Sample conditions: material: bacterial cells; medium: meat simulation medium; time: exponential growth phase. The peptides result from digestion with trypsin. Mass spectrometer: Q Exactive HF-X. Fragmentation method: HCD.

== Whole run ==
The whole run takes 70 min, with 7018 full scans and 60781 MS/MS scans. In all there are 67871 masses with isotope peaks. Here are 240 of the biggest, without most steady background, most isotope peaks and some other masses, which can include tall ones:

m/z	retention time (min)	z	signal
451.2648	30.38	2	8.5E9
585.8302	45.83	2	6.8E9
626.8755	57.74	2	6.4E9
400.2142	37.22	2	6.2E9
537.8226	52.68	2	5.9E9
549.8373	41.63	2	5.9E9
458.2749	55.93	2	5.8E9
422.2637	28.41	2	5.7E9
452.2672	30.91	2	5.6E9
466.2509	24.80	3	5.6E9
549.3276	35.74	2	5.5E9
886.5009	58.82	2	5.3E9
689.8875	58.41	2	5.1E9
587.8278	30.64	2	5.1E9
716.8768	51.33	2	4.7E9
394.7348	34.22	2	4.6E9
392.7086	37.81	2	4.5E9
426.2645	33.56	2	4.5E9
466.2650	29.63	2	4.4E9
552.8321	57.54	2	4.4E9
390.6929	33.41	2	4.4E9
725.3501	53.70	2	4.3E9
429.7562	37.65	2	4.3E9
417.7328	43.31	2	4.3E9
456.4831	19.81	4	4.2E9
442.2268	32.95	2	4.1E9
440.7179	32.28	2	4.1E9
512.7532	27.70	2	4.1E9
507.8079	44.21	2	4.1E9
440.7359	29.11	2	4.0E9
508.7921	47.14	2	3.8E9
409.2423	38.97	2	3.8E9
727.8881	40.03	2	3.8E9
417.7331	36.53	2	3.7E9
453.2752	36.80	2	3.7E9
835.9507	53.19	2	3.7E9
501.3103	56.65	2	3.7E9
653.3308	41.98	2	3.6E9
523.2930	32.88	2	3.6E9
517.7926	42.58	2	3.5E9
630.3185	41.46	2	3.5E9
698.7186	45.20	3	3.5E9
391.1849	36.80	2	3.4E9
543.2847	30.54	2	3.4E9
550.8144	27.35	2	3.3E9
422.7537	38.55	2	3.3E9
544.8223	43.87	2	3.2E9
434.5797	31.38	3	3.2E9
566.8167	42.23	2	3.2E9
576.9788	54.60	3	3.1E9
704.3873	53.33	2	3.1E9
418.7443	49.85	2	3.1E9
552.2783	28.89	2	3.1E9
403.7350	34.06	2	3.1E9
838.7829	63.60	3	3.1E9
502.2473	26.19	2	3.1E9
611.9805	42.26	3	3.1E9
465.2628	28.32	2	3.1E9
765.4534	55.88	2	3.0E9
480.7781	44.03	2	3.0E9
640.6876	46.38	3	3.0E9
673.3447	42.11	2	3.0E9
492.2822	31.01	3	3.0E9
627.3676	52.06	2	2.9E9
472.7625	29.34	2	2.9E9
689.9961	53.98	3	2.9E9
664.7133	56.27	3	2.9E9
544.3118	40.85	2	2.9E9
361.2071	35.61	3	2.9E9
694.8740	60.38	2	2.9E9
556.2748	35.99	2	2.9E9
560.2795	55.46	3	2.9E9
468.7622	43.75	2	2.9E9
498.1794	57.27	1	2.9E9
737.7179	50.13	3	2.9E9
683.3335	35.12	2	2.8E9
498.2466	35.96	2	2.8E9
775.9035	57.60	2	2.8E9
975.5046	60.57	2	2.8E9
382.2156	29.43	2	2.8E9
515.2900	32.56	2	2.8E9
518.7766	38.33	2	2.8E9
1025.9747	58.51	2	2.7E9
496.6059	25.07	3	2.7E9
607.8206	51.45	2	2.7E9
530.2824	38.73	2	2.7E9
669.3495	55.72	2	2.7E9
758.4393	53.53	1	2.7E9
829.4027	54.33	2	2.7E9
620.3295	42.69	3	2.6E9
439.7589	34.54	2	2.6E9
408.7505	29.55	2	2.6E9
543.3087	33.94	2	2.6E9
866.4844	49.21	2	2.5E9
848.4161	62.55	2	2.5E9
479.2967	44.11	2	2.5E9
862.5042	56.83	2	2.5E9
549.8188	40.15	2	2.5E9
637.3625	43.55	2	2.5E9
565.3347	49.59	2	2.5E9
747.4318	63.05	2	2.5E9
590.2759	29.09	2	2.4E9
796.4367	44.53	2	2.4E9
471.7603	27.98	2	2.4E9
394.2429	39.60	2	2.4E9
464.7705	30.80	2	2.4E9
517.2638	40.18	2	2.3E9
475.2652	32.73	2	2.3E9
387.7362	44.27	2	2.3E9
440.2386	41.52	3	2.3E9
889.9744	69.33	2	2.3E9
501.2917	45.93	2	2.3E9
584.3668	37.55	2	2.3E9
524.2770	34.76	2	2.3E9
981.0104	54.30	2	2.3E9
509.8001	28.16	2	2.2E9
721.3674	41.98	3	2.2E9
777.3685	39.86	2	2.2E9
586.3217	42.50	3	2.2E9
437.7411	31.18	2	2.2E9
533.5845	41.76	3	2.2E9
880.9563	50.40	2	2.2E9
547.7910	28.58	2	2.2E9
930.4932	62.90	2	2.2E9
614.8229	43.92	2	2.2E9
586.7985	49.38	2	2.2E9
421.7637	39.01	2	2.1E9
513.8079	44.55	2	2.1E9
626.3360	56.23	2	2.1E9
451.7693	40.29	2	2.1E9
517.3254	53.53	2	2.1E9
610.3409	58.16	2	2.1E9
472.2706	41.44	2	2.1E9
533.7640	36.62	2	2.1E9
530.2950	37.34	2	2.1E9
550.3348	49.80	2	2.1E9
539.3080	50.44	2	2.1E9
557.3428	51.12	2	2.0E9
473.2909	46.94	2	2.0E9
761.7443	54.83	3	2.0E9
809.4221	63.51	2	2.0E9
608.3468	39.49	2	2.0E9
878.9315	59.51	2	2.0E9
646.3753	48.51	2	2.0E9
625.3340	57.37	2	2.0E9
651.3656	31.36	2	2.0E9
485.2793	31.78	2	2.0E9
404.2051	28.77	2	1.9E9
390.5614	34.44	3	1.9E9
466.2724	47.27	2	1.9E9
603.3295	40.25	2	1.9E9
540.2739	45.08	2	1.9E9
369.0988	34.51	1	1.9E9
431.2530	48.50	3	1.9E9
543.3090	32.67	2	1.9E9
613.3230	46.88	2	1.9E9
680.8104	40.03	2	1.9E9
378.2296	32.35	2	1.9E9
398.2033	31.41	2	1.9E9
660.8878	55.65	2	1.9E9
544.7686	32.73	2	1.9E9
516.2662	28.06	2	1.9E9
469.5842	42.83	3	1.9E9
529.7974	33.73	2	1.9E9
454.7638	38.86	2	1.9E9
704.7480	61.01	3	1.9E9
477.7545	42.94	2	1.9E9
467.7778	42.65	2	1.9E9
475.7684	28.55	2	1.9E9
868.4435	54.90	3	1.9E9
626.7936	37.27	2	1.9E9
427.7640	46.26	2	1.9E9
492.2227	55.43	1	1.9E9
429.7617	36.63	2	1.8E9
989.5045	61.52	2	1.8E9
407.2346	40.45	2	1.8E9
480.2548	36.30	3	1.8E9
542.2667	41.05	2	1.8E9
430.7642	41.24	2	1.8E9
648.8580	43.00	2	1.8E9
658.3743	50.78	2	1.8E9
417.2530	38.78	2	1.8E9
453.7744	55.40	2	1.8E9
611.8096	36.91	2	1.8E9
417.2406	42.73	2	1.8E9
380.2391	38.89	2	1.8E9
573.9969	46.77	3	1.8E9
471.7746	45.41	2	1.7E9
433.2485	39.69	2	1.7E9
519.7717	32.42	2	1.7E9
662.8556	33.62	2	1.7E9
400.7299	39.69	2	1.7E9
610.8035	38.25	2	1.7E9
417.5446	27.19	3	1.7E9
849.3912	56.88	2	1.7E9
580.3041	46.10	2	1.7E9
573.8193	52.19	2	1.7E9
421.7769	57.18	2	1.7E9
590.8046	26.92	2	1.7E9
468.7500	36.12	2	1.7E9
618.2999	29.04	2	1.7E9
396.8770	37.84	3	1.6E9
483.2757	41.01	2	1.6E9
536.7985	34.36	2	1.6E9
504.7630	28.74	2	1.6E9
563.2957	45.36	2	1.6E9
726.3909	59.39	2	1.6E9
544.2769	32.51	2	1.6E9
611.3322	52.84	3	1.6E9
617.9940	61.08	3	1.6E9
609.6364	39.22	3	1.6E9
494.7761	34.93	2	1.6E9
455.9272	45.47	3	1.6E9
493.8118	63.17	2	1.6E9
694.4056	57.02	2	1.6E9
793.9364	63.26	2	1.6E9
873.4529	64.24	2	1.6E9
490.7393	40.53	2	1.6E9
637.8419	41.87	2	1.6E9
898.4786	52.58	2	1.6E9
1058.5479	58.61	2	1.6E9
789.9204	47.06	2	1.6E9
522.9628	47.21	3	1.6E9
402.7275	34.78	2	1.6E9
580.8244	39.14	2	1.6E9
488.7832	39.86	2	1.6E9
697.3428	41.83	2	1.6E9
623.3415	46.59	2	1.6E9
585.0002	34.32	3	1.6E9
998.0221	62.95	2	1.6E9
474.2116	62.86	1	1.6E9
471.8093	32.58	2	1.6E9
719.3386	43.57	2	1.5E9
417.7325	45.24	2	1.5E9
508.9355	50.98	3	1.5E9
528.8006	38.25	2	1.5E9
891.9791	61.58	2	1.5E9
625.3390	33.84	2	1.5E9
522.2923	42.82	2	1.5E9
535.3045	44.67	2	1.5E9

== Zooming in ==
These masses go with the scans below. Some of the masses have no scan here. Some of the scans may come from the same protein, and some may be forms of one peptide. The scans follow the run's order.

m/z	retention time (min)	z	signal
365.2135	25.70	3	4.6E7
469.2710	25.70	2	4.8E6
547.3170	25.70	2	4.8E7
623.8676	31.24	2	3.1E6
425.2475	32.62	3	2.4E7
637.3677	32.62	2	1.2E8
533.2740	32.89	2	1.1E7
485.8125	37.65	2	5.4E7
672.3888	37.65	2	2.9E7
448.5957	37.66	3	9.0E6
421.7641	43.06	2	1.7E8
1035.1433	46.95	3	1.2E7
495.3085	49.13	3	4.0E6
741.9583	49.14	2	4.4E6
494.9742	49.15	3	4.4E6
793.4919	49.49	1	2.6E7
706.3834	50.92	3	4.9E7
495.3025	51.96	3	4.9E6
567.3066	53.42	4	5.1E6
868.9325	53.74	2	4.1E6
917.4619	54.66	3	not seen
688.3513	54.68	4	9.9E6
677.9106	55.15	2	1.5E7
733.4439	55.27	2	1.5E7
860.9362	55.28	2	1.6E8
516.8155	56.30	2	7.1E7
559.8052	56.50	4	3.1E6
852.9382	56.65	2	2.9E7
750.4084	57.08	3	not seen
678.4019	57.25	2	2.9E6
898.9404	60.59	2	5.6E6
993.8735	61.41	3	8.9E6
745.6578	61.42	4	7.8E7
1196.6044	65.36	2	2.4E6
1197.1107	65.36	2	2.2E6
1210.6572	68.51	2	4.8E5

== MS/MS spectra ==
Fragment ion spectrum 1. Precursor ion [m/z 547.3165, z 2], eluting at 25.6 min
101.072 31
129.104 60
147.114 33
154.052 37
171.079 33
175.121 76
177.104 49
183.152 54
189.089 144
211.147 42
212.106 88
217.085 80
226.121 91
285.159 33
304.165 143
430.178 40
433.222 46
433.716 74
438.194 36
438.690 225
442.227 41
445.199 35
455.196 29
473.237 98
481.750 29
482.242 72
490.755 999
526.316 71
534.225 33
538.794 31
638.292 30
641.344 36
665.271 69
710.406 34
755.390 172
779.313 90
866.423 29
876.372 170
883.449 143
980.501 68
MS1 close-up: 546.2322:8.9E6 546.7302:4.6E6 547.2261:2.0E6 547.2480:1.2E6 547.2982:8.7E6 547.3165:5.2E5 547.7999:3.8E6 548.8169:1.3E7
Best hit: GVQVHGQQIK (0.90)
Interpreted peaks:
| m/z | ion |
|---|---|
| 147.114 | y1 |
| 710.406 | y6 |
| 285.159 | b3 |
| 129.104 | a2 |
| 538.794 | parent-NH3²⁺ |
| 101.072 | Imm-Q |

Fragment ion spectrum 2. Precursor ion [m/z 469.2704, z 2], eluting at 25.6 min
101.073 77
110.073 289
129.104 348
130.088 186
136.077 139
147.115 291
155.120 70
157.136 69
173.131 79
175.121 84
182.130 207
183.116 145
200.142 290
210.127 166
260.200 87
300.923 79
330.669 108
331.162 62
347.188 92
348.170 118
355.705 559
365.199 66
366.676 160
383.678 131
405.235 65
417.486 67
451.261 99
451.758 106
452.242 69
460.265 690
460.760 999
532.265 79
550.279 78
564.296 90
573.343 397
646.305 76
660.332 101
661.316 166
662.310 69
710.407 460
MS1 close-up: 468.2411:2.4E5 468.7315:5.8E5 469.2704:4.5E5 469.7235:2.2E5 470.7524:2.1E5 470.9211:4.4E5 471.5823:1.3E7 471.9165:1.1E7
Best hit: QVHGQQIK (0.99)
Interpreted peaks:
| m/z | ion |
|---|---|
| 147.115 | y1 |
| 260.200 | y2 |
| 573.343 | y5 |
| 710.407 | y6 |
| 355.705 | y6²⁺ |
| 405.235 | y7²⁺ |
| 365.199 | b3 |
| 550.279 | b5 |
| 129.104 | y1-H2O |
| 130.088 | y1-NH3 |
| 210.127 | b2-H2O |
| 347.188 | b3-H2O |
| 348.170 | b3-NH3 |
| 532.265 | b5-H2O |
| 660.332 | b6-H2O |
| 661.316 | b6-NH3 |
| 330.669 | b6-H2O²⁺ |
| 331.162 | b6-NH3²⁺ |
| 101.073 | a1 |
| 200.142 | a2 |
| 460.265 | parent-H2O²⁺ |
| 460.760 | parent-NH3²⁺ |
| 110.073 | Imm-H |

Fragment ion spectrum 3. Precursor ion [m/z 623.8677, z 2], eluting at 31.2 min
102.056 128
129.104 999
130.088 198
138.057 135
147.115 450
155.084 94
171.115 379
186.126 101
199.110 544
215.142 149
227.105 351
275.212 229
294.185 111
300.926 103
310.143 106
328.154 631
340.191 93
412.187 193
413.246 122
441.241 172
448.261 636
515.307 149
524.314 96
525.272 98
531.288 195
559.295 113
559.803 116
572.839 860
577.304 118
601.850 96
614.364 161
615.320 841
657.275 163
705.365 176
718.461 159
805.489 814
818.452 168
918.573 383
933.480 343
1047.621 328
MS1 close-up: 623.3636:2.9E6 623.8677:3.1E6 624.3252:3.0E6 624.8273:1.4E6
Best hit: TPEISTTQIKK via the M+1 peak (0.99)
Interpreted peaks:
| m/z | ion |
|---|---|
| 147.115 | y1 |
| 275.212 | y2 |
| 718.461 | y6 |
| 805.489 | y7 |
| 918.573 | y8 |
| 1047.621 | y9 |
| 524.314 | y9²⁺ |
| 572.839 | y10²⁺ |
| 199.110 | b2 |
| 328.154 | b3 |
| 441.241 | b4 |
| 129.104 | y1-H2O |
| 130.088 | y1-NH3 |
| 515.307 | y9-H2O²⁺ |
| 310.143 | b3-H2O |
| 171.115 | a2 |
| 413.246 | a4 |
| 614.364 | parent-H2O²⁺ |
| 227.105 | int. PE |
| 340.191 | int. PEI |
| 102.056 | Imm-E |

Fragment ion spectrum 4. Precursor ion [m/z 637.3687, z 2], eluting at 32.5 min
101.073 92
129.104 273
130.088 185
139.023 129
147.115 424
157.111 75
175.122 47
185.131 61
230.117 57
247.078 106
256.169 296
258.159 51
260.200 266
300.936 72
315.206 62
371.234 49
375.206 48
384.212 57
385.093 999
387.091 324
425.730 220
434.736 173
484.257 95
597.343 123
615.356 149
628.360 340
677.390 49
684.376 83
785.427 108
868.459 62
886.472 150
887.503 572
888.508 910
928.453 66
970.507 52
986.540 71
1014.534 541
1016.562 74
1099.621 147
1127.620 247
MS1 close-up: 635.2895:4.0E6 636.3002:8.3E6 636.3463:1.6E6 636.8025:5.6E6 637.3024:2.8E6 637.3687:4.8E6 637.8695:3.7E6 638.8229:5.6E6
Best hit: RTPEISTTQIK (0.99)
Interpreted peaks:
| m/z | ion |
|---|---|
| 147.115 | y1 |
| 260.200 | y2 |
| 677.390 | y6 |
| 258.159 | b2 |
| 484.257 | b4 |
| 597.343 | b5 |
| 684.376 | b6 |
| 785.427 | b7 |
| 886.472 | b8 |
| 1014.534 | b9 |
| 1127.620 | b10 |
| 129.104 | y1-H2O |
| 130.088 | y1-NH3 |
| 371.234 | y3-NH3 |
| 1099.621 | y10-H2O |
| 384.212 | b7-H2O²⁺ |
| 868.459 | b8-H2O |
| 434.736 | b8-H2O²⁺ |
| 986.540 | a9 |
| 628.360 | parent-H2O²⁺ |
| 230.117 | int. TQ |
| 101.073 | Imm-Q |

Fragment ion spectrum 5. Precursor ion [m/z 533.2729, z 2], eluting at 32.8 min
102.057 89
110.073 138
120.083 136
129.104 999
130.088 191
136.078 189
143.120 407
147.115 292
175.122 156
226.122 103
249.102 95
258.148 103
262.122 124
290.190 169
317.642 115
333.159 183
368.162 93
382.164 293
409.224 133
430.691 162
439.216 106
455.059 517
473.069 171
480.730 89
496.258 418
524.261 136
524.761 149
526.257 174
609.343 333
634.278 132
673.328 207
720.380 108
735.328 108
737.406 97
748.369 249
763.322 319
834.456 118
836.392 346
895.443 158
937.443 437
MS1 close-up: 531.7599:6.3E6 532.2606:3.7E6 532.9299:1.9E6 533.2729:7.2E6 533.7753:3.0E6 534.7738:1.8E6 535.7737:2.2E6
Best hit: KTYFSYEK (0.99)
Interpreted peaks:
| m/z | ion |
|---|---|
| 147.115 | y1 |
| 526.257 | y4 |
| 673.328 | y5 |
| 836.392 | y6 |
| 937.443 | y7 |
| 129.104 | y1-H2O |
| 130.088 | y1-NH3 |
| 258.148 | y2-H2O |
| 524.761 | parent-NH3²⁺ |
| 102.057 | Imm-E |
| 120.083 | Imm-F |
| 136.078 | Imm-Y |

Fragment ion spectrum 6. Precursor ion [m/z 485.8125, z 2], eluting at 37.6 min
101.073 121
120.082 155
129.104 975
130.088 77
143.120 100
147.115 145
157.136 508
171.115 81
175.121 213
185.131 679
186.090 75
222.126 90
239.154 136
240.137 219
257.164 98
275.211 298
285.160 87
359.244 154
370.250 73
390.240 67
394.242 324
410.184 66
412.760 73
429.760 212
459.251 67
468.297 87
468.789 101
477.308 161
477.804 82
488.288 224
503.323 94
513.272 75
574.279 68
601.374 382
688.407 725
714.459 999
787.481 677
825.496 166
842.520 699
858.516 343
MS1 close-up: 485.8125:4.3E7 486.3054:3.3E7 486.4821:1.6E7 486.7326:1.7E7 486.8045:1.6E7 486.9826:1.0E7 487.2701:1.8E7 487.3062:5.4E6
Best hit: KQLLEAIR (0.99)
Interpreted peaks:
| m/z | ion |
|---|---|
| 175.121 | y1 |
| 359.244 | y3 |
| 488.288 | y4 |
| 601.374 | y5 |
| 714.459 | y6 |
| 842.520 | y7 |
| 257.164 | b2 |
| 370.250 | b3 |
| 825.496 | y7-NH3 |
| 412.760 | y7-H2O²⁺ |
| 239.154 | b2-H2O |
| 240.137 | b2-NH3 |
| 390.240 | b7-NH3²⁺ |
| 101.073 | Imm-Q |

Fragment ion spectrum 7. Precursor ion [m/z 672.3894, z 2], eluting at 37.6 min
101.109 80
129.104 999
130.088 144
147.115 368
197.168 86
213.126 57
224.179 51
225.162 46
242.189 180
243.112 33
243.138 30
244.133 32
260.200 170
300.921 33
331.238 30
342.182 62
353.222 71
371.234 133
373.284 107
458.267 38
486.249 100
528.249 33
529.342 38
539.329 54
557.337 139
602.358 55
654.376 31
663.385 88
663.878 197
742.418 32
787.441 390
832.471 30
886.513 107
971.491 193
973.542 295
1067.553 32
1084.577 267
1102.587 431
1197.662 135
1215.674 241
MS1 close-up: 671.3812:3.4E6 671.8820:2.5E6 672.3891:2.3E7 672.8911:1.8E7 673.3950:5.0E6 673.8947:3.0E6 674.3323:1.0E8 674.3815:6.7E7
Best hit: KLESVGQNDLIK (0.99)
Interpreted peaks:
| m/z | ion |
|---|---|
| 147.115 | y1 |
| 260.200 | y2 |
| 373.284 | y3 |
| 602.358 | y5 |
| 787.441 | y7 |
| 886.513 | y8 |
| 973.542 | y9 |
| 1102.587 | y10 |
| 1215.674 | y11 |
| 242.189 | b2 |
| 371.234 | b3 |
| 458.267 | b4 |
| 557.337 | b5 |
| 742.418 | b7 |
| 971.491 | b9 |
| 486.249 | b9²⁺ |
| 1084.577 | b10 |
| 1197.662 | b11 |
| 129.104 | y1-H2O |
| 130.088 | y1-NH3 |
| 224.179 | b2-H2O |
| 225.162 | b2-NH3 |
| 353.222 | b3-H2O |
| 539.329 | b5-H2O |
| 1067.553 | b10-NH3 |
| 101.109 | a1 |
| 529.342 | a5 |
| 663.385 | parent-H2O²⁺ |
| 663.878 | parent-NH3²⁺ |
| 243.112 | int. QN |
| 243.138 | int. LE |
| 244.133 | int. SVG |

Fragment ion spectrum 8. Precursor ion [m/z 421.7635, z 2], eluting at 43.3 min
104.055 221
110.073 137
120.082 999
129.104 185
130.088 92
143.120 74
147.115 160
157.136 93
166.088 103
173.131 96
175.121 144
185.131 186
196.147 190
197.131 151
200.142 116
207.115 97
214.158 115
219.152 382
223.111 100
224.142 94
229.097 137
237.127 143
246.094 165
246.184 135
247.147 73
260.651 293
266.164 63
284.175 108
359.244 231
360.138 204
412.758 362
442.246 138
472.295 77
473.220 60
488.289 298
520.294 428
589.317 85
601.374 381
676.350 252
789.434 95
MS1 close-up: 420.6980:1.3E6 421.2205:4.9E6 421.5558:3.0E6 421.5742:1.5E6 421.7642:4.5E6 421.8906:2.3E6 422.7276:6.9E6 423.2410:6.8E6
Compared with scan 6, this peptide measures about 128.10 Da lighter. The peaks in common include scan 6's y1, y3, y4 and y5.
Best hit: QLLEAIR (0.95)
Interpreted peaks:
| m/z | ion |
|---|---|
| 175.121 | y1 |
| 359.244 | y3 |
| 488.289 | y4 |
| 601.374 | y5 |
| 224.142 | b2-H2O |
| 214.158 | a2 |
| 412.758 | parent-H2O²⁺ |

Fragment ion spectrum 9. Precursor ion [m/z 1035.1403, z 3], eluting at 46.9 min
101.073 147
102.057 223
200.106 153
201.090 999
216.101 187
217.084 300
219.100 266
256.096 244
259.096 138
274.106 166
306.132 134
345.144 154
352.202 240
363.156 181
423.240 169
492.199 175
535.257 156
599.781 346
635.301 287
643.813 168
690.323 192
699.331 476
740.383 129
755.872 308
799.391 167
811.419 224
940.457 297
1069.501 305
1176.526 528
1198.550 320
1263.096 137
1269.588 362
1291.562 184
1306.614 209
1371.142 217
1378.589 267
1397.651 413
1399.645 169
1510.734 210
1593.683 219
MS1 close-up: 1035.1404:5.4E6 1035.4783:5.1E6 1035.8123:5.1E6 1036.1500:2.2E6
Best hit: TLHAGPYAEEEAQLSQSDPYSHLSEGSEA (0.99)
Interpreted peaks:
| m/z | ion |
|---|---|
| 219.100 | y2 |
| 306.132 | y3 |
| 363.156 | y4 |
| 492.199 | y5 |
| 1176.526 | y11 |
| 1291.562 | y12 |
| 1378.589 | y13 |
| 1593.683 | y15 |
| 352.202 | b3 |
| 423.240 | b4 |
| 740.383 | b7 |
| 811.419 | b8 |
| 940.457 | b9 |
| 1069.501 | b10 |
| 535.257 | b10²⁺ |
| 1198.550 | b11 |
| 599.781 | b11²⁺ |
| 1269.588 | b12 |
| 635.301 | b12²⁺ |
| 1397.651 | b13 |
| 699.331 | b13²⁺ |
| 1510.734 | b14 |
| 755.872 | b14²⁺ |
| 799.391 | b15²⁺ |
| 1263.096 | b23²⁺ |
| 1306.614 | b24²⁺ |
| 1371.142 | b25²⁺ |
| 1399.645 | b26²⁺ |
| 201.090 | y2-H2O |
| 345.144 | y4-H2O |
| 690.323 | b13-H2O²⁺ |
| 200.106 | int. AQ |
| 216.101 | int. SQ |
| 217.084 | int. SE |
| 256.096 | int. SEG-H2O |
| 259.096 | int. EE |
| 274.106 | int. SEG |
| 101.073 | Imm-Q |
| 102.057 | Imm-E |

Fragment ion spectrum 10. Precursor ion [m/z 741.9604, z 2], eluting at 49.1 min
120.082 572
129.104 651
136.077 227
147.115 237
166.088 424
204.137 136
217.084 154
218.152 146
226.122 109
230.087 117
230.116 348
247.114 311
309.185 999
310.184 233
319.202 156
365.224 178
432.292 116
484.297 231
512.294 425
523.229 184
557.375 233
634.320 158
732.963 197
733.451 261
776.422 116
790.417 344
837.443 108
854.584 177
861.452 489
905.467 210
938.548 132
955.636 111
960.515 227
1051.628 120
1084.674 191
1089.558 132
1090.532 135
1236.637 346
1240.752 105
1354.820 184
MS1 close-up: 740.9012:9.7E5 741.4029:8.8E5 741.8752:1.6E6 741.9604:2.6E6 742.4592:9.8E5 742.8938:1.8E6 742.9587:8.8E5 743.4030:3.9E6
Best hit: KNGVETPVLILTAK (0.99)
Interpreted peaks:
| m/z | ion |
|---|---|
| 147.115 | y1 |
| 218.152 | y2 |
| 319.202 | y3 |
| 432.292 | y4 |
| 854.584 | y8 |
| 955.636 | y9 |
| 1084.674 | y10 |
| 1240.752 | y12 |
| 1354.820 | y13 |
| 938.548 | b9 |
| 1051.628 | b10 |
| 129.104 | y1-H2O |
| 226.122 | b2-NH3 |
| 732.963 | parent-H2O²⁺ |
| 733.451 | parent-NH3²⁺ |

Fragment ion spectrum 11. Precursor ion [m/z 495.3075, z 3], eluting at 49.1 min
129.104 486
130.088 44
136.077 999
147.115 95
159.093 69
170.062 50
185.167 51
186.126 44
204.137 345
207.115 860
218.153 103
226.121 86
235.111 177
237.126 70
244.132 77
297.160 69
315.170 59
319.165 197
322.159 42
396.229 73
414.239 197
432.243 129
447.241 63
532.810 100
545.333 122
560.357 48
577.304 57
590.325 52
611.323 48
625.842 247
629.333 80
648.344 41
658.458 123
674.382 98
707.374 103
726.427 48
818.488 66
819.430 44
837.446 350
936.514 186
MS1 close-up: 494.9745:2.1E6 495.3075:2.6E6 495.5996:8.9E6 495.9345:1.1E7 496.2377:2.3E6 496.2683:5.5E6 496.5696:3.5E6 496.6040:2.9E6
Best hit: KNGVETPVLILTAK via the M+1 peak (0.90)
Interpreted peaks:
| m/z | ion |
|---|---|
| 147.115 | y1 |
| 218.153 | y2 |
| 658.458 | y6 |
| 629.333 | b6 |
| 315.170 | b6²⁺ |
| 129.104 | y1-H2O |
| 130.088 | y1-NH3 |
| 226.121 | b2-NH3 |
| 611.323 | b6-H2O |

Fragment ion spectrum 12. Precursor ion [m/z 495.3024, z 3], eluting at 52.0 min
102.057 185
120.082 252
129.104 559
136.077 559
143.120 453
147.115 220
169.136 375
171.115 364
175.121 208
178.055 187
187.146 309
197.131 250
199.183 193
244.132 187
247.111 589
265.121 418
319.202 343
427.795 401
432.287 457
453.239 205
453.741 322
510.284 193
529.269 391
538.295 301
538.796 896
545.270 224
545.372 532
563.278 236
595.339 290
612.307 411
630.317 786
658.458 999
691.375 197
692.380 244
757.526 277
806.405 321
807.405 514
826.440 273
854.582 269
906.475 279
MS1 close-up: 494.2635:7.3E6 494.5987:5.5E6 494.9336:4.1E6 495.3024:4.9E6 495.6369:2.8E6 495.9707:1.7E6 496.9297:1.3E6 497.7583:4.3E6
Compared with scan 10, this peptide measures about 0.98 Da heavier. Shared peaks include that scan's y1, y3, y4 and y8.
Best hit: KN(deam)GVETPVLILTAK (0.98)
Interpreted peaks:
| m/z | ion |
|---|---|
| 147.115 | y1 |
| 319.202 | y3 |
| 432.287 | y4 |
| 545.372 | y5 |
| 658.458 | y6 |
| 757.526 | y7 |
| 854.582 | y8 |
| 427.795 | y8²⁺ |
| 244.132 | b2 |
| 529.269 | b5 |
| 630.317 | b6 |
| 826.440 | b8 |
| 129.104 | y1-H2O |
| 612.307 | b6-H2O |
| 102.057 | Imm-E |

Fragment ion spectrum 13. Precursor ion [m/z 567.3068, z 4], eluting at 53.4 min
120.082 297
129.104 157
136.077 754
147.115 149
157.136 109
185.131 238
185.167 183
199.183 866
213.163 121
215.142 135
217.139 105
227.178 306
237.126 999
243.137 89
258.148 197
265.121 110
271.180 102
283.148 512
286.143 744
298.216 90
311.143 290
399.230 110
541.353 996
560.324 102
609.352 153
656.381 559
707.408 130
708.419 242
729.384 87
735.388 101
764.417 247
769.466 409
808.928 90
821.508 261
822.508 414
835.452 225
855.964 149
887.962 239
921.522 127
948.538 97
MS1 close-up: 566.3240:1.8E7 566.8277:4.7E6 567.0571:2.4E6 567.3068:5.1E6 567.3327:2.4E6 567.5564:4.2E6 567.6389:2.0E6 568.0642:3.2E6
Best hit: IITYGTFDM(ox)LHYGHINLLK via the M+1 peak (0.80)
Interpreted peaks:
| m/z | ion |
|---|---|
| 147.115 | y1 |
| 735.388 | y12²⁺ |
| 808.928 | y13²⁺ |
| 887.962 | y15²⁺ |
| 227.178 | b2 |
| 129.104 | y1-H2O |
| 855.964 | y15-CH4SO²⁺ |
| 199.183 | a2 |
| 120.082 | Imm-F |
| 136.077 | Imm-Y |

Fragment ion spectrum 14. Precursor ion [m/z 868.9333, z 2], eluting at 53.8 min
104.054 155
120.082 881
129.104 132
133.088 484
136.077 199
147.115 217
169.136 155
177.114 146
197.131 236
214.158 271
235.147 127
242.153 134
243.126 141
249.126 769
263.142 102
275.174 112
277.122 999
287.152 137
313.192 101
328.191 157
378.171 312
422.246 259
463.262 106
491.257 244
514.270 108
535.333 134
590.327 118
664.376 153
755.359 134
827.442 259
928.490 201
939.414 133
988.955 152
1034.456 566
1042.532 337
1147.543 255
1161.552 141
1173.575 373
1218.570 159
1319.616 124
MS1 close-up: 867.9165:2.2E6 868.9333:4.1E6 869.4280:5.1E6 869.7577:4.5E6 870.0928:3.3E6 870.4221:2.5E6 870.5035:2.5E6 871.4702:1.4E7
Best hit: YVDLVIPEEAW(diox)DQK (0.80)
Interpreted peaks:
| m/z | ion |
|---|---|
| 147.115 | y1 |
| 275.174 | y2 |
| 1034.456 | y8 |
| 1147.543 | y9 |
| 263.142 | b2 |
| 378.171 | b3 |
| 491.257 | b4 |
| 590.327 | b5 |
| 129.104 | y1-H2O |
| 235.147 | a2 |
| 463.262 | a4 |
| 328.191 | int. VDL |
| 136.077 | Imm-Y |

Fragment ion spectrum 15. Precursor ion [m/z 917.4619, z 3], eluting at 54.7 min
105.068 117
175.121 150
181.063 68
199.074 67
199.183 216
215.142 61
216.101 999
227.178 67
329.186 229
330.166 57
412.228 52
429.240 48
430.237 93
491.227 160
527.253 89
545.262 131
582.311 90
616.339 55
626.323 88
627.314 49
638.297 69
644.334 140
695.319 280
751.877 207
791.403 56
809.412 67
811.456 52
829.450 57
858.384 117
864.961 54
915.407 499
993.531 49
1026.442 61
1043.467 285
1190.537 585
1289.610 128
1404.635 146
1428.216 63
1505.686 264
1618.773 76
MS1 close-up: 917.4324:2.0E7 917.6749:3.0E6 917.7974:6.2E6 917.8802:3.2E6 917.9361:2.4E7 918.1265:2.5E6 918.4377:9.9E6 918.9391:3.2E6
Best hit: SSLDDKIEGFNVGADDYLTKPFYR (0.60)
Interpreted peaks:
| m/z | ion |
|---|---|
| 175.121 | y1 |
| 582.311 | y4 |
| 811.456 | y6 |

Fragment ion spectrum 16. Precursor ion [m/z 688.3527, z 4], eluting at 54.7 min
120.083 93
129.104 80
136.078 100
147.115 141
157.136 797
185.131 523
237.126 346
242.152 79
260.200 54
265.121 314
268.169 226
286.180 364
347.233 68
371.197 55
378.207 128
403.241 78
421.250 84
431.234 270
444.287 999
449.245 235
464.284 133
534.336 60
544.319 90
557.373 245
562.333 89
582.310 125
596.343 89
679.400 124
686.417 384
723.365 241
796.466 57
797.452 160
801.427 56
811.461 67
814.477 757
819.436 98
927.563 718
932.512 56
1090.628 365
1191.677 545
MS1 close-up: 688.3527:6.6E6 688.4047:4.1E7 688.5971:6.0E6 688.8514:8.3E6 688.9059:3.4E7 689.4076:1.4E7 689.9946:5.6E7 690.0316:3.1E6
Best hit: SSLDDKIEGFNVGADDYLTKPFYR (0.60)
Interpreted peaks:
| m/z | ion |
|---|---|
| 582.310 | y4 |
| 811.461 | y6 |
| 723.365 | y12²⁺ |
| 371.197 | b7-H2O²⁺ |
| 120.083 | Imm-F |
| 136.078 | Imm-Y |

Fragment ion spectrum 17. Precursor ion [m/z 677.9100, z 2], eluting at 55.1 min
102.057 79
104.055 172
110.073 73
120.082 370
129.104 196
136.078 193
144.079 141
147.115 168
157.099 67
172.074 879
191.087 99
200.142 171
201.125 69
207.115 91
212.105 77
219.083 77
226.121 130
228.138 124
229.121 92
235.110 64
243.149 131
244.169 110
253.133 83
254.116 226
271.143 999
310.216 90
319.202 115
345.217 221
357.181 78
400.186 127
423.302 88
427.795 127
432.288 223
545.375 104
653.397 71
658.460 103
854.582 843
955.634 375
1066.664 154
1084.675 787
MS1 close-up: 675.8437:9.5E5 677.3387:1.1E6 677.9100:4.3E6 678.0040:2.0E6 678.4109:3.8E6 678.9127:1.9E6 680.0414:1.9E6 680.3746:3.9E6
Against scan 10, the neutral mass is about 128.10 Da lighter. Recurring here: that scan's y1, y3, y4, y8, y9 and y10.
Best hit: NGVETPVLILTAK (0.99)
Interpreted peaks:
| m/z | ion |
|---|---|
| 147.115 | y1 |
| 319.202 | y3 |
| 432.288 | y4 |
| 545.375 | y5 |
| 658.460 | y6 |
| 854.582 | y8 |
| 427.795 | y8²⁺ |
| 955.634 | y9 |
| 1084.675 | y10 |
| 172.074 | b2 |
| 271.143 | b3 |
| 400.186 | b4 |
| 129.104 | y1-H2O |
| 200.142 | y2-H2O |
| 201.125 | y2-NH3 |
| 1066.664 | y10-H2O |
| 253.133 | b3-H2O |
| 254.116 | b3-NH3 |
| 144.079 | a2 |
| 243.149 | a3 |
| 157.099 | int. GV |
| 229.121 | int. VE |
| 310.216 | int. PVL |
| 423.302 | int. PVLI |
| 102.057 | Imm-E |

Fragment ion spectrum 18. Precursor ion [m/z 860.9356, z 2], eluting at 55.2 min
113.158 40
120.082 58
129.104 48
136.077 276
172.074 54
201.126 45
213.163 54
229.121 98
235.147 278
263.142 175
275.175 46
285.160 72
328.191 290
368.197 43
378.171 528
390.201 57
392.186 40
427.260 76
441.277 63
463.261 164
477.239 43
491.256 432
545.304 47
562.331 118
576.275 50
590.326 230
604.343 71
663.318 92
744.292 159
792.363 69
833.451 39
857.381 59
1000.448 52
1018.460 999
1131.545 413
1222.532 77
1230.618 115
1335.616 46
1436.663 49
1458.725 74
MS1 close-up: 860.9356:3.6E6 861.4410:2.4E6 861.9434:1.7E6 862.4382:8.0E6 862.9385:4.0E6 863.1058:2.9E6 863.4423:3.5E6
Best hit: YVDLVIPEEAW(ox)DQK (0.65)
Interpreted peaks:
| m/z | ion |
|---|---|
| 275.175 | y2 |
| 390.201 | y3 |
| 663.318 | y5 |
| 792.363 | y6 |
| 1018.460 | y8 |
| 1131.545 | y9 |
| 1230.618 | y10 |
| 1458.725 | y12 |
| 263.142 | b2 |
| 378.171 | b3 |
| 491.256 | b4 |
| 590.326 | b5 |
| 129.104 | y1-H2O |
| 1000.448 | y8-H2O |
| 235.147 | a2 |
| 463.261 | a4 |
| 562.331 | a5 |
| 201.126 | int. DL-CO |
| 213.163 | int. LV |
| 229.121 | int. DL |
| 328.191 | int. VDL |
| 427.260 | int. VDLV |
| 441.277 | int. DLVI |
| 744.292 | int. PEEAW(ox)D |
| 136.077 | Imm-Y |

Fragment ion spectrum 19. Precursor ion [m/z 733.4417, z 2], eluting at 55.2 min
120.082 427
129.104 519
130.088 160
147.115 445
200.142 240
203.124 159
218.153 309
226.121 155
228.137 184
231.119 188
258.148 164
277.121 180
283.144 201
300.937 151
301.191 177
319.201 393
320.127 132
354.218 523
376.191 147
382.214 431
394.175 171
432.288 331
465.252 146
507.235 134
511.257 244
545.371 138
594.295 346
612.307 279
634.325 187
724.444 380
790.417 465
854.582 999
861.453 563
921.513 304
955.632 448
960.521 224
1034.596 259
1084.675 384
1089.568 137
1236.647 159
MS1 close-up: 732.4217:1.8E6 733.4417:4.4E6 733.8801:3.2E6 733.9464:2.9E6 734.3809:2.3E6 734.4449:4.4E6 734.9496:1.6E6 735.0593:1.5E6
Against scan 10, the neutral mass is about 17.04 Da lighter. Recurring here: that scan's y1, y2, y3, y4, y8, y9 and y10. Moved by the same mass: that scan's b9 to 921.513, b10 to 1034.596.
Best hit: KN(-nh3)GVETPVLILTAK (0.70)
Interpreted peaks:
| m/z | ion |
|---|---|
| 147.115 | y1 |
| 218.153 | y2 |
| 319.201 | y3 |
| 432.288 | y4 |
| 545.371 | y5 |
| 854.582 | y8 |
| 955.632 | y9 |
| 1084.675 | y10 |
| 226.121 | b2 |
| 283.144 | b3 |
| 382.214 | b4 |
| 511.257 | b5 |
| 612.307 | b6 |
| 921.513 | b9 |
| 1034.596 | b10 |
| 129.104 | y1-H2O |
| 130.088 | y1-NH3 |
| 200.142 | y2-H2O |
| 301.191 | y3-H2O |
| 594.295 | b6-H2O |
| 790.417 | b8-H2O |
| 354.218 | a4 |
| 724.444 | parent-H2O²⁺ |

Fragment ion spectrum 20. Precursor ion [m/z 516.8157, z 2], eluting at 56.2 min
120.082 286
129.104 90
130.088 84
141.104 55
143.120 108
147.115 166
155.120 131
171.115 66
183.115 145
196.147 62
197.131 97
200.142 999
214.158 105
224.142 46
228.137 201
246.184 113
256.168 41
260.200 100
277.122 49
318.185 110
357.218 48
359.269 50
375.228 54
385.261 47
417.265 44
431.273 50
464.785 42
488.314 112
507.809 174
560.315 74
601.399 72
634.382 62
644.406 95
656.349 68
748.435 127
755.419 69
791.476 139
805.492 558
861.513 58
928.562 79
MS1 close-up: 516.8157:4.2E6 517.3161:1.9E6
Best hit: NIGFILEVK (0.99)
Interpreted peaks:
| m/z | ion |
|---|---|
| 147.115 | y1 |
| 246.184 | y2 |
| 375.228 | y3 |
| 488.314 | y4 |
| 601.399 | y5 |
| 805.492 | y7 |
| 228.137 | b2 |
| 129.104 | y1-H2O |
| 130.088 | y1-NH3 |
| 357.218 | y3-H2O |
| 200.142 | a2 |
| 507.809 | parent-H2O²⁺ |
| 143.120 | int. IG-CO |
| 171.115 | int. IG |
| 318.185 | int. IGF |
| 431.273 | int. IGFI |
| 120.082 | Imm-F |

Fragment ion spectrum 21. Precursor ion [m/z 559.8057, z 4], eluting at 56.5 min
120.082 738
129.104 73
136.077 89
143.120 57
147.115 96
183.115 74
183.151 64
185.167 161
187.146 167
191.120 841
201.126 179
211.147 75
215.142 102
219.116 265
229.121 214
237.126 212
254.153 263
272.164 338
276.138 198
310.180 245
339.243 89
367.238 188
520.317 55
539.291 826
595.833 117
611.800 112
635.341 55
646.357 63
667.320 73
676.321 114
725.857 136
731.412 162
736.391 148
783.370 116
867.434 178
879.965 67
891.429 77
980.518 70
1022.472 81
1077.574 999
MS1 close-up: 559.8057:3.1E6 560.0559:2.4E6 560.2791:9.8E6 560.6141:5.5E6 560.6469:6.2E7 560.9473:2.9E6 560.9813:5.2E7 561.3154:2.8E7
Best hit: unassigned

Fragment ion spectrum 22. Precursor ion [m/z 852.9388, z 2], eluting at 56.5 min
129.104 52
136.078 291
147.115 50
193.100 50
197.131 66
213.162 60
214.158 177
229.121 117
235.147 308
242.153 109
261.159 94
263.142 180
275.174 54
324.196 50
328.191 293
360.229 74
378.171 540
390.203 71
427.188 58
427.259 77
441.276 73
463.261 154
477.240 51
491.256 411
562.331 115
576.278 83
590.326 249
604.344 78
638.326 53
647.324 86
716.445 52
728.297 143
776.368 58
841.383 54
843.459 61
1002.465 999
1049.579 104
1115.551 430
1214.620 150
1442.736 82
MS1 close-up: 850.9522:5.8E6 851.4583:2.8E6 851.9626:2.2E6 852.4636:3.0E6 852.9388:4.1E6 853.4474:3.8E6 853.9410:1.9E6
Best hit: YVDLVIPEEAWDQK (0.99)
Interpreted peaks:
| m/z | ion |
|---|---|
| 147.115 | y1 |
| 275.174 | y2 |
| 390.203 | y3 |
| 647.324 | y5 |
| 776.368 | y6 |
| 1002.465 | y8 |
| 1115.551 | y9 |
| 1214.620 | y10 |
| 1442.736 | y12 |
| 263.142 | b2 |
| 378.171 | b3 |
| 491.256 | b4 |
| 590.326 | b5 |
| 129.104 | y1-H2O |
| 235.147 | a2 |
| 463.261 | a4 |
| 562.331 | a5 |
| 213.162 | int. LV |
| 229.121 | int. DL |
| 328.191 | int. VDL |
| 427.188 | int. PEEA |
| 427.259 | int. VDLV |
| 441.276 | int. DLVI |
| 728.297 | int. PEEAWD |
| 136.078 | Imm-Y |

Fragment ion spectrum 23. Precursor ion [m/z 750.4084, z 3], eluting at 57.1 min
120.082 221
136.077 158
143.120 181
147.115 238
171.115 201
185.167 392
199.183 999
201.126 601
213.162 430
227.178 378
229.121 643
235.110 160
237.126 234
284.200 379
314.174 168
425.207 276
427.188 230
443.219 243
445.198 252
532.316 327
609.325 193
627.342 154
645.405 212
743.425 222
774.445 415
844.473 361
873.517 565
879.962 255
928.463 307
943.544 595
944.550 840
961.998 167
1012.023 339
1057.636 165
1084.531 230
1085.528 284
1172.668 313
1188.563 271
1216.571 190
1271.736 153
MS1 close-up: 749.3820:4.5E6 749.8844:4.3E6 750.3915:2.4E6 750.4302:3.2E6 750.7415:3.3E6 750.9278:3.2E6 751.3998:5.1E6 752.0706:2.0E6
Best hit: IITYGTFDMLHYGHINLLK (0.60)
Interpreted peaks:
| m/z | ion |
|---|---|
| 147.115 | y1 |
| 879.962 | y15²⁺ |
| 1012.023 | y17²⁺ |
| 227.178 | b2 |
| 199.183 | a2 |
| 120.082 | Imm-F |
| 136.077 | Imm-Y |

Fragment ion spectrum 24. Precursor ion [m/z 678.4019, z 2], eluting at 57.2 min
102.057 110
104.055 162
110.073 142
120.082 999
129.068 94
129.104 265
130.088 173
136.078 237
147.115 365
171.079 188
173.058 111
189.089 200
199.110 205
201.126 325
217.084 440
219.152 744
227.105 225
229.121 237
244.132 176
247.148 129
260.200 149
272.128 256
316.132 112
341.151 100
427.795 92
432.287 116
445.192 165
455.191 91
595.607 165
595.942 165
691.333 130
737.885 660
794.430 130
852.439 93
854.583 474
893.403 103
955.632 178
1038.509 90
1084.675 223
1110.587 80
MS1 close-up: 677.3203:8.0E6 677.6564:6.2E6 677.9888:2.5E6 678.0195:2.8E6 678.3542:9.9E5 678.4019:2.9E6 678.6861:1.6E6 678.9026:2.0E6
Relative to scan 17, the neutral mass is about 0.98 Da heavier. Recurring here: scan 17's y1, y4, y8, y8²⁺, y9 and y10. Shifted by that mass: scan 17's b2 to 173.058, b3 to 272.128.
Best hit: N(deam)GVETPVLILTAK (0.98)
Interpreted peaks:
| m/z | ion |
|---|---|
| 147.115 | y1 |
| 432.287 | y4 |
| 854.583 | y8 |
| 427.795 | y8²⁺ |
| 955.632 | y9 |
| 1084.675 | y10 |
| 173.058 | b2 |
| 272.128 | b3 |
| 129.104 | y1-H2O |
| 130.088 | y1-NH3 |
| 201.126 | y2-NH3 |
| 244.132 | a3 |
| 102.057 | Imm-E |

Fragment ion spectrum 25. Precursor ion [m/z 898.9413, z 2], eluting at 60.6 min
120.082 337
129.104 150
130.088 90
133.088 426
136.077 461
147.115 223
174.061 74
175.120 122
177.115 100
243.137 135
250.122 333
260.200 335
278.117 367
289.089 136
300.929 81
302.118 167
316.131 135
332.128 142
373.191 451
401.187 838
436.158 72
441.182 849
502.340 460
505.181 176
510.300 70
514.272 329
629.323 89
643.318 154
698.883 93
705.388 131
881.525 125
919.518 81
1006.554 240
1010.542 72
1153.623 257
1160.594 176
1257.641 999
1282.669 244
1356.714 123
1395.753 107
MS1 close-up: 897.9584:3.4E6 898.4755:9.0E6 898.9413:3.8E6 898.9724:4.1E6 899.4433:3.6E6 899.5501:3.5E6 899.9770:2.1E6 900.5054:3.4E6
Best hit: NYYVPENTLFYAFR (0.90)
Interpreted peaks:
| m/z | ion |
|---|---|
| 175.120 | y1 |
| 1160.594 | y9 |
| 1257.641 | y10 |
| 629.323 | y10²⁺ |
| 1356.714 | y11 |
| 278.117 | b2 |
| 441.182 | b3 |
| 250.122 | a2 |
| 120.082 | Imm-F |
| 136.077 | Imm-Y |

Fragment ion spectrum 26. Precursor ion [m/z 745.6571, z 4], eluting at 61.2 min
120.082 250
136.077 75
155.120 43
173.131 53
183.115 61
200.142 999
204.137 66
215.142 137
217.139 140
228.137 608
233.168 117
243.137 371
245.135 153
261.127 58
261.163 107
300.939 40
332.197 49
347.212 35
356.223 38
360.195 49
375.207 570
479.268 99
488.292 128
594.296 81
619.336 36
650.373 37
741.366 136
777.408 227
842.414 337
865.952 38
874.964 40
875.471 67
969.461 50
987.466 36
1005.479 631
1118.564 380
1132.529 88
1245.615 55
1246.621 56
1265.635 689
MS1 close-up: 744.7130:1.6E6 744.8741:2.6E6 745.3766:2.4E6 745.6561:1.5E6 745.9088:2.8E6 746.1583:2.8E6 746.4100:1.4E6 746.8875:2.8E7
Best hit: IEIPYVLSILGHHSLTGGDTVGTTELEK (0.60)
Interpreted peaks:
| m/z | ion |
|---|---|
| 619.336 | y5 |
| 777.408 | y7 |
| 875.471 | y25³⁺ |
| 243.137 | b2 |
| 356.223 | b3 |
| 215.142 | a2 |
| 136.077 | Imm-Y |

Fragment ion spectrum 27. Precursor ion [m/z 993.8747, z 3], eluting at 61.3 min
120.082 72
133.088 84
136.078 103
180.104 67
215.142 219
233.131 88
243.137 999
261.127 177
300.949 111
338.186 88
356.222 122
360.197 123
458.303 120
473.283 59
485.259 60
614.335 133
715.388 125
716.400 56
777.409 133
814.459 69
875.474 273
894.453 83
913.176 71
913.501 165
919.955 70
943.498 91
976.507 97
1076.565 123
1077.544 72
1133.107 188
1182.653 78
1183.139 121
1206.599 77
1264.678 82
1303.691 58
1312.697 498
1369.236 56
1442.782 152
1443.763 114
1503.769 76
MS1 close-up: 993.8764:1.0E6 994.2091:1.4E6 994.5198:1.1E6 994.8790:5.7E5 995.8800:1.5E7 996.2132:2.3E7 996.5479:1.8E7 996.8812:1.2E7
Best hit: IEIPYVLSILGHHSLTGGDTVGTTELEK (0.90)
Interpreted peaks:
| m/z | ion |
|---|---|
| 777.409 | y7 |
| 1206.599 | y12 |
| 919.955 | y18²⁺ |
| 976.507 | y19²⁺ |
| 1076.565 | y21²⁺ |
| 1133.107 | y22²⁺ |
| 1182.653 | y23²⁺ |
| 1312.697 | y25²⁺ |
| 1369.236 | y26²⁺ |
| 243.137 | b2 |
| 356.222 | b3 |
| 1303.691 | y25-H2O²⁺ |
| 215.142 | a2 |
| 233.131 | int. PY-CO |
| 261.127 | int. PY |
| 338.186 | int. HSL |
| 360.197 | int. PYV |
| 473.283 | int. IPYV |
| 136.078 | Imm-Y |

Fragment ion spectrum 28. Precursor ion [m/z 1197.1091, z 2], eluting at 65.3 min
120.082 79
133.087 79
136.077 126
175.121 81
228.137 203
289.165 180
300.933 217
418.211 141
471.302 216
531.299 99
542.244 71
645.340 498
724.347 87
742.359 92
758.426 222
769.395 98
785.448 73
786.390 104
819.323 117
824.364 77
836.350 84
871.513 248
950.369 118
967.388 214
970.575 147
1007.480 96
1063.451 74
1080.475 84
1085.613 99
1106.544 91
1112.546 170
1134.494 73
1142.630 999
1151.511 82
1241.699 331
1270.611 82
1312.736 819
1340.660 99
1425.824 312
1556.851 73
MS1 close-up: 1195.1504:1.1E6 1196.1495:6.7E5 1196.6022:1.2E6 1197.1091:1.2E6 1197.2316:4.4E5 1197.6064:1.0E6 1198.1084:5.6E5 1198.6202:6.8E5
Best hit: AGVYSEDNMIAVGDVLINLENR via the M+1 peak (0.99)
Interpreted peaks:
| m/z | ion |
|---|---|
| 175.121 | y1 |
| 289.165 | y2 |
| 418.211 | y3 |
| 531.299 | y4 |
| 645.340 | y5 |
| 758.426 | y6 |
| 871.513 | y7 |
| 970.575 | y8 |
| 1085.613 | y9 |
| 1142.630 | y10 |
| 1241.699 | y11 |
| 1312.736 | y12 |
| 1425.824 | y13 |
| 1556.851 | y14 |
| 228.137 | b3 |
| 836.350 | b8 |
| 967.388 | b9 |
| 1080.475 | b10 |
| 1151.511 | b11 |
| 819.323 | b8-NH3 |
| 950.369 | b9-NH3 |
| 1063.451 | b10-NH3 |
| 1134.494 | b11-NH3 |
| 136.077 | Imm-Y |

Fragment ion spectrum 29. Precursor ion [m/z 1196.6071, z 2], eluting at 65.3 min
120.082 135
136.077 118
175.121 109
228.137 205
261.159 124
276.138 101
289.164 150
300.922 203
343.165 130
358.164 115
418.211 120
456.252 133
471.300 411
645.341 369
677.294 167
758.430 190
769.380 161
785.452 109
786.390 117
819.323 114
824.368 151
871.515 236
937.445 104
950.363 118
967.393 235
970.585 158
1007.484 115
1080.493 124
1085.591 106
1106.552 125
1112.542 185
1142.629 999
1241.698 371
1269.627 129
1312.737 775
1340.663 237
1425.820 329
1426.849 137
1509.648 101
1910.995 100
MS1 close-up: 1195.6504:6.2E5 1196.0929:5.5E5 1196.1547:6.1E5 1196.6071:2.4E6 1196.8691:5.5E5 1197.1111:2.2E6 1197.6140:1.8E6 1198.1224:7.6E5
Best hit: AGVYSEDNMIAVGDVLINLENR (0.99)
Interpreted peaks:
| m/z | ion |
|---|---|
| 175.121 | y1 |
| 289.164 | y2 |
| 418.211 | y3 |
| 645.341 | y5 |
| 758.430 | y6 |
| 871.515 | y7 |
| 970.585 | y8 |
| 1085.591 | y9 |
| 1142.629 | y10 |
| 1241.698 | y11 |
| 1312.737 | y12 |
| 1425.820 | y13 |
| 228.137 | b3 |
| 967.393 | b9 |
| 1080.493 | b10 |
| 819.323 | b8-NH3 |
| 950.363 | b9-NH3 |
| 343.165 | int. AVGD |
| 136.077 | Imm-Y |

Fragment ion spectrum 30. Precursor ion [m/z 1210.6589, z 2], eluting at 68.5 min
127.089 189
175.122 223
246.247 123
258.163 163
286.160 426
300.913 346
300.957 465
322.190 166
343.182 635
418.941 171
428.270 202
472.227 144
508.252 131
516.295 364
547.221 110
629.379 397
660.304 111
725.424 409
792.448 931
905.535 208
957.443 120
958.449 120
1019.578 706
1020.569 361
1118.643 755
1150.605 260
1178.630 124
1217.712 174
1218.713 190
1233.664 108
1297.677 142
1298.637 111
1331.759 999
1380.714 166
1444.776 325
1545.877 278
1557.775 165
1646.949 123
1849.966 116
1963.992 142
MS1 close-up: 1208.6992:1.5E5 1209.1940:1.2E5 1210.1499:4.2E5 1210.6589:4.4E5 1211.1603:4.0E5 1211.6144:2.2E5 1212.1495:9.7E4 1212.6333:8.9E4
Best hit: VWGIDSDTTINVVNIYLNNLR via the M+1 peak (0.99)
Interpreted peaks:
| m/z | ion |
|---|---|
| 175.122 | y1 |
| 516.295 | y4 |
| 629.379 | y5 |
| 792.448 | y6 |
| 905.535 | y7 |
| 1019.578 | y8 |
| 1118.643 | y9 |
| 1217.712 | y10 |
| 1331.759 | y11 |
| 1545.877 | y13 |
| 1646.949 | y14 |
| 286.160 | b2 |
| 343.182 | b3 |
| 957.443 | b9-H2O |
| 258.163 | a2 |
| 472.227 | int. WGID |
| 958.449 | b9-H2O isotope |
| 1218.713 | y10 isotope |

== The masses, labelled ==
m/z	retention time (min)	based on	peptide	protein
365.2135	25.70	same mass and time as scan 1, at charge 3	GVQVHGQQIK	Response regulator transcription factor (A0AB35G0X4)
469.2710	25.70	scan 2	QVHGQQIK	Response regulator transcription factor (A0AB35G0X4)
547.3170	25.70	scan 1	GVQVHGQQIK	Response regulator transcription factor (A0AB35G0X4)
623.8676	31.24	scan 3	TPEISTTQIKK via the M+1 peak	tagD
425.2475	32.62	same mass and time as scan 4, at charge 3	RTPEISTTQIK	tagD
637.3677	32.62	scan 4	RTPEISTTQIK	tagD
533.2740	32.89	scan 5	KTYFSYEK	tagD
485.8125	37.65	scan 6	KQLLEAIR	tagD
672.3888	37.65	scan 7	KLESVGQNDLIK	Response regulator transcription factor (A0AB35G0X4)
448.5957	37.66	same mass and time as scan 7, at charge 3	KLESVGQNDLIK	Response regulator transcription factor (A0AB35G0X4)
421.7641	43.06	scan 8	QLLEAIR	tagD
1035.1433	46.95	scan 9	TLHAGPYAEEEAQLSQSDPYSHLSEGSEA	Cytochrome ubiquinol oxidase subunit I (A0AB35G0G5)
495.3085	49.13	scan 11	KNGVETPVLILTAK via the M+1 peak	Response regulator transcription factor (A0AB35G0X4)
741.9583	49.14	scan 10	KNGVETPVLILTAK	Response regulator transcription factor (A0AB35G0X4)
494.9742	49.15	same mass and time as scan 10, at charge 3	KNGVETPVLILTAK	Response regulator transcription factor (A0AB35G0X4)
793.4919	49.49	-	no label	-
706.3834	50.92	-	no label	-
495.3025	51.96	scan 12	KN(deam)GVETPVLILTAK	Response regulator transcription factor (A0AB35G0X4)
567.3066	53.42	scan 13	IITYGTFDM(ox)LHYGHINLLK via the M+1 peak (uncertain)	a variant or close relative of tagD, if the peptide is right
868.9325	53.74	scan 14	YVDLVIPEEAW(diox)DQK (uncertain)	tagD, if the peptide is right
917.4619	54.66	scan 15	SSLDDKIEGFNVGADDYLTKPFYR (uncertain)	Response regulator transcription factor (A0AB35G0X4), if the peptide is right
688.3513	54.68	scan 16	SSLDDKIEGFNVGADDYLTKPFYR (uncertain)	Response regulator transcription factor (A0AB35G0X4), if the peptide is right
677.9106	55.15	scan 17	NGVETPVLILTAK	Response regulator transcription factor (A0AB35G0X4)
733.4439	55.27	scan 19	KN(-nh3)GVETPVLILTAK (uncertain)	Response regulator transcription factor (A0AB35G0X4), if the peptide is right
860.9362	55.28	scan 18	YVDLVIPEEAW(ox)DQK (uncertain)	tagD, if the peptide is right
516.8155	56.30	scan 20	NIGFILEVK	Response regulator transcription factor (A0AB35G0X4)
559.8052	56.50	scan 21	no label	-
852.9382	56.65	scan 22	YVDLVIPEEAWDQK	tagD
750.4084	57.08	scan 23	IITYGTFDMLHYGHINLLK (uncertain)	a variant or close relative of tagD, if the peptide is right
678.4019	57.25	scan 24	N(deam)GVETPVLILTAK	Response regulator transcription factor (A0AB35G0X4)
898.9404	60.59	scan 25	NYYVPENTLFYAFR	Cytochrome ubiquinol oxidase subunit I (A0AB35G0G5)
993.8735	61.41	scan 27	IEIPYVLSILGHHSLTGGDTVGTTELEK	Cytochrome ubiquinol oxidase subunit I (A0AB35G0G5)
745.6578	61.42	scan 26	IEIPYVLSILGHHSLTGGDTVGTTELEK (uncertain)	Cytochrome ubiquinol oxidase subunit I (A0AB35G0G5), if the peptide is right
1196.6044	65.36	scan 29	AGVYSEDNMIAVGDVLINLENR	Response regulator transcription factor (A0AB35G0X4)
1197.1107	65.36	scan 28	AGVYSEDNMIAVGDVLINLENR via the M+1 peak	Response regulator transcription factor (A0AB35G0X4)
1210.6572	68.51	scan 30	VWGIDSDTTINVVNIYLNNLR via the M+1 peak	Response regulator transcription factor (A0AB35G0X4)

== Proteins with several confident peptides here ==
- Scans 1, 2, 7, 10, 11, 12, 17, 20, 24, 28, 29 and 30: 8 peptides of Response regulator transcription factor (KII88_08830, A0AB35G0X4). These scans cover residues 71-84, 122-153, 182-202, 204-215 and 219-227 of its 229 residues. Scans 15, 16 and 19 may belong here too.
- Scans 3, 4, 5, 6, 8 and 22: 6 peptides of Glycerol-3-phosphate cytidylyltransferase (tagD, A0AB35FX84). These scans cover residues 48-55, 57-78 and 116-127 of its 143 residues. Scans 13, 14, 18 and 23 may belong here too.
- Scans 9, 25 and 27: 3 peptides of Cytochrome ubiquinol oxidase subunit I (KII88_06985, A0AB35G0G5). These scans cover residues 299-326, 341-354 and 462-490 of its 490 residues. Scan 26 may belong here too.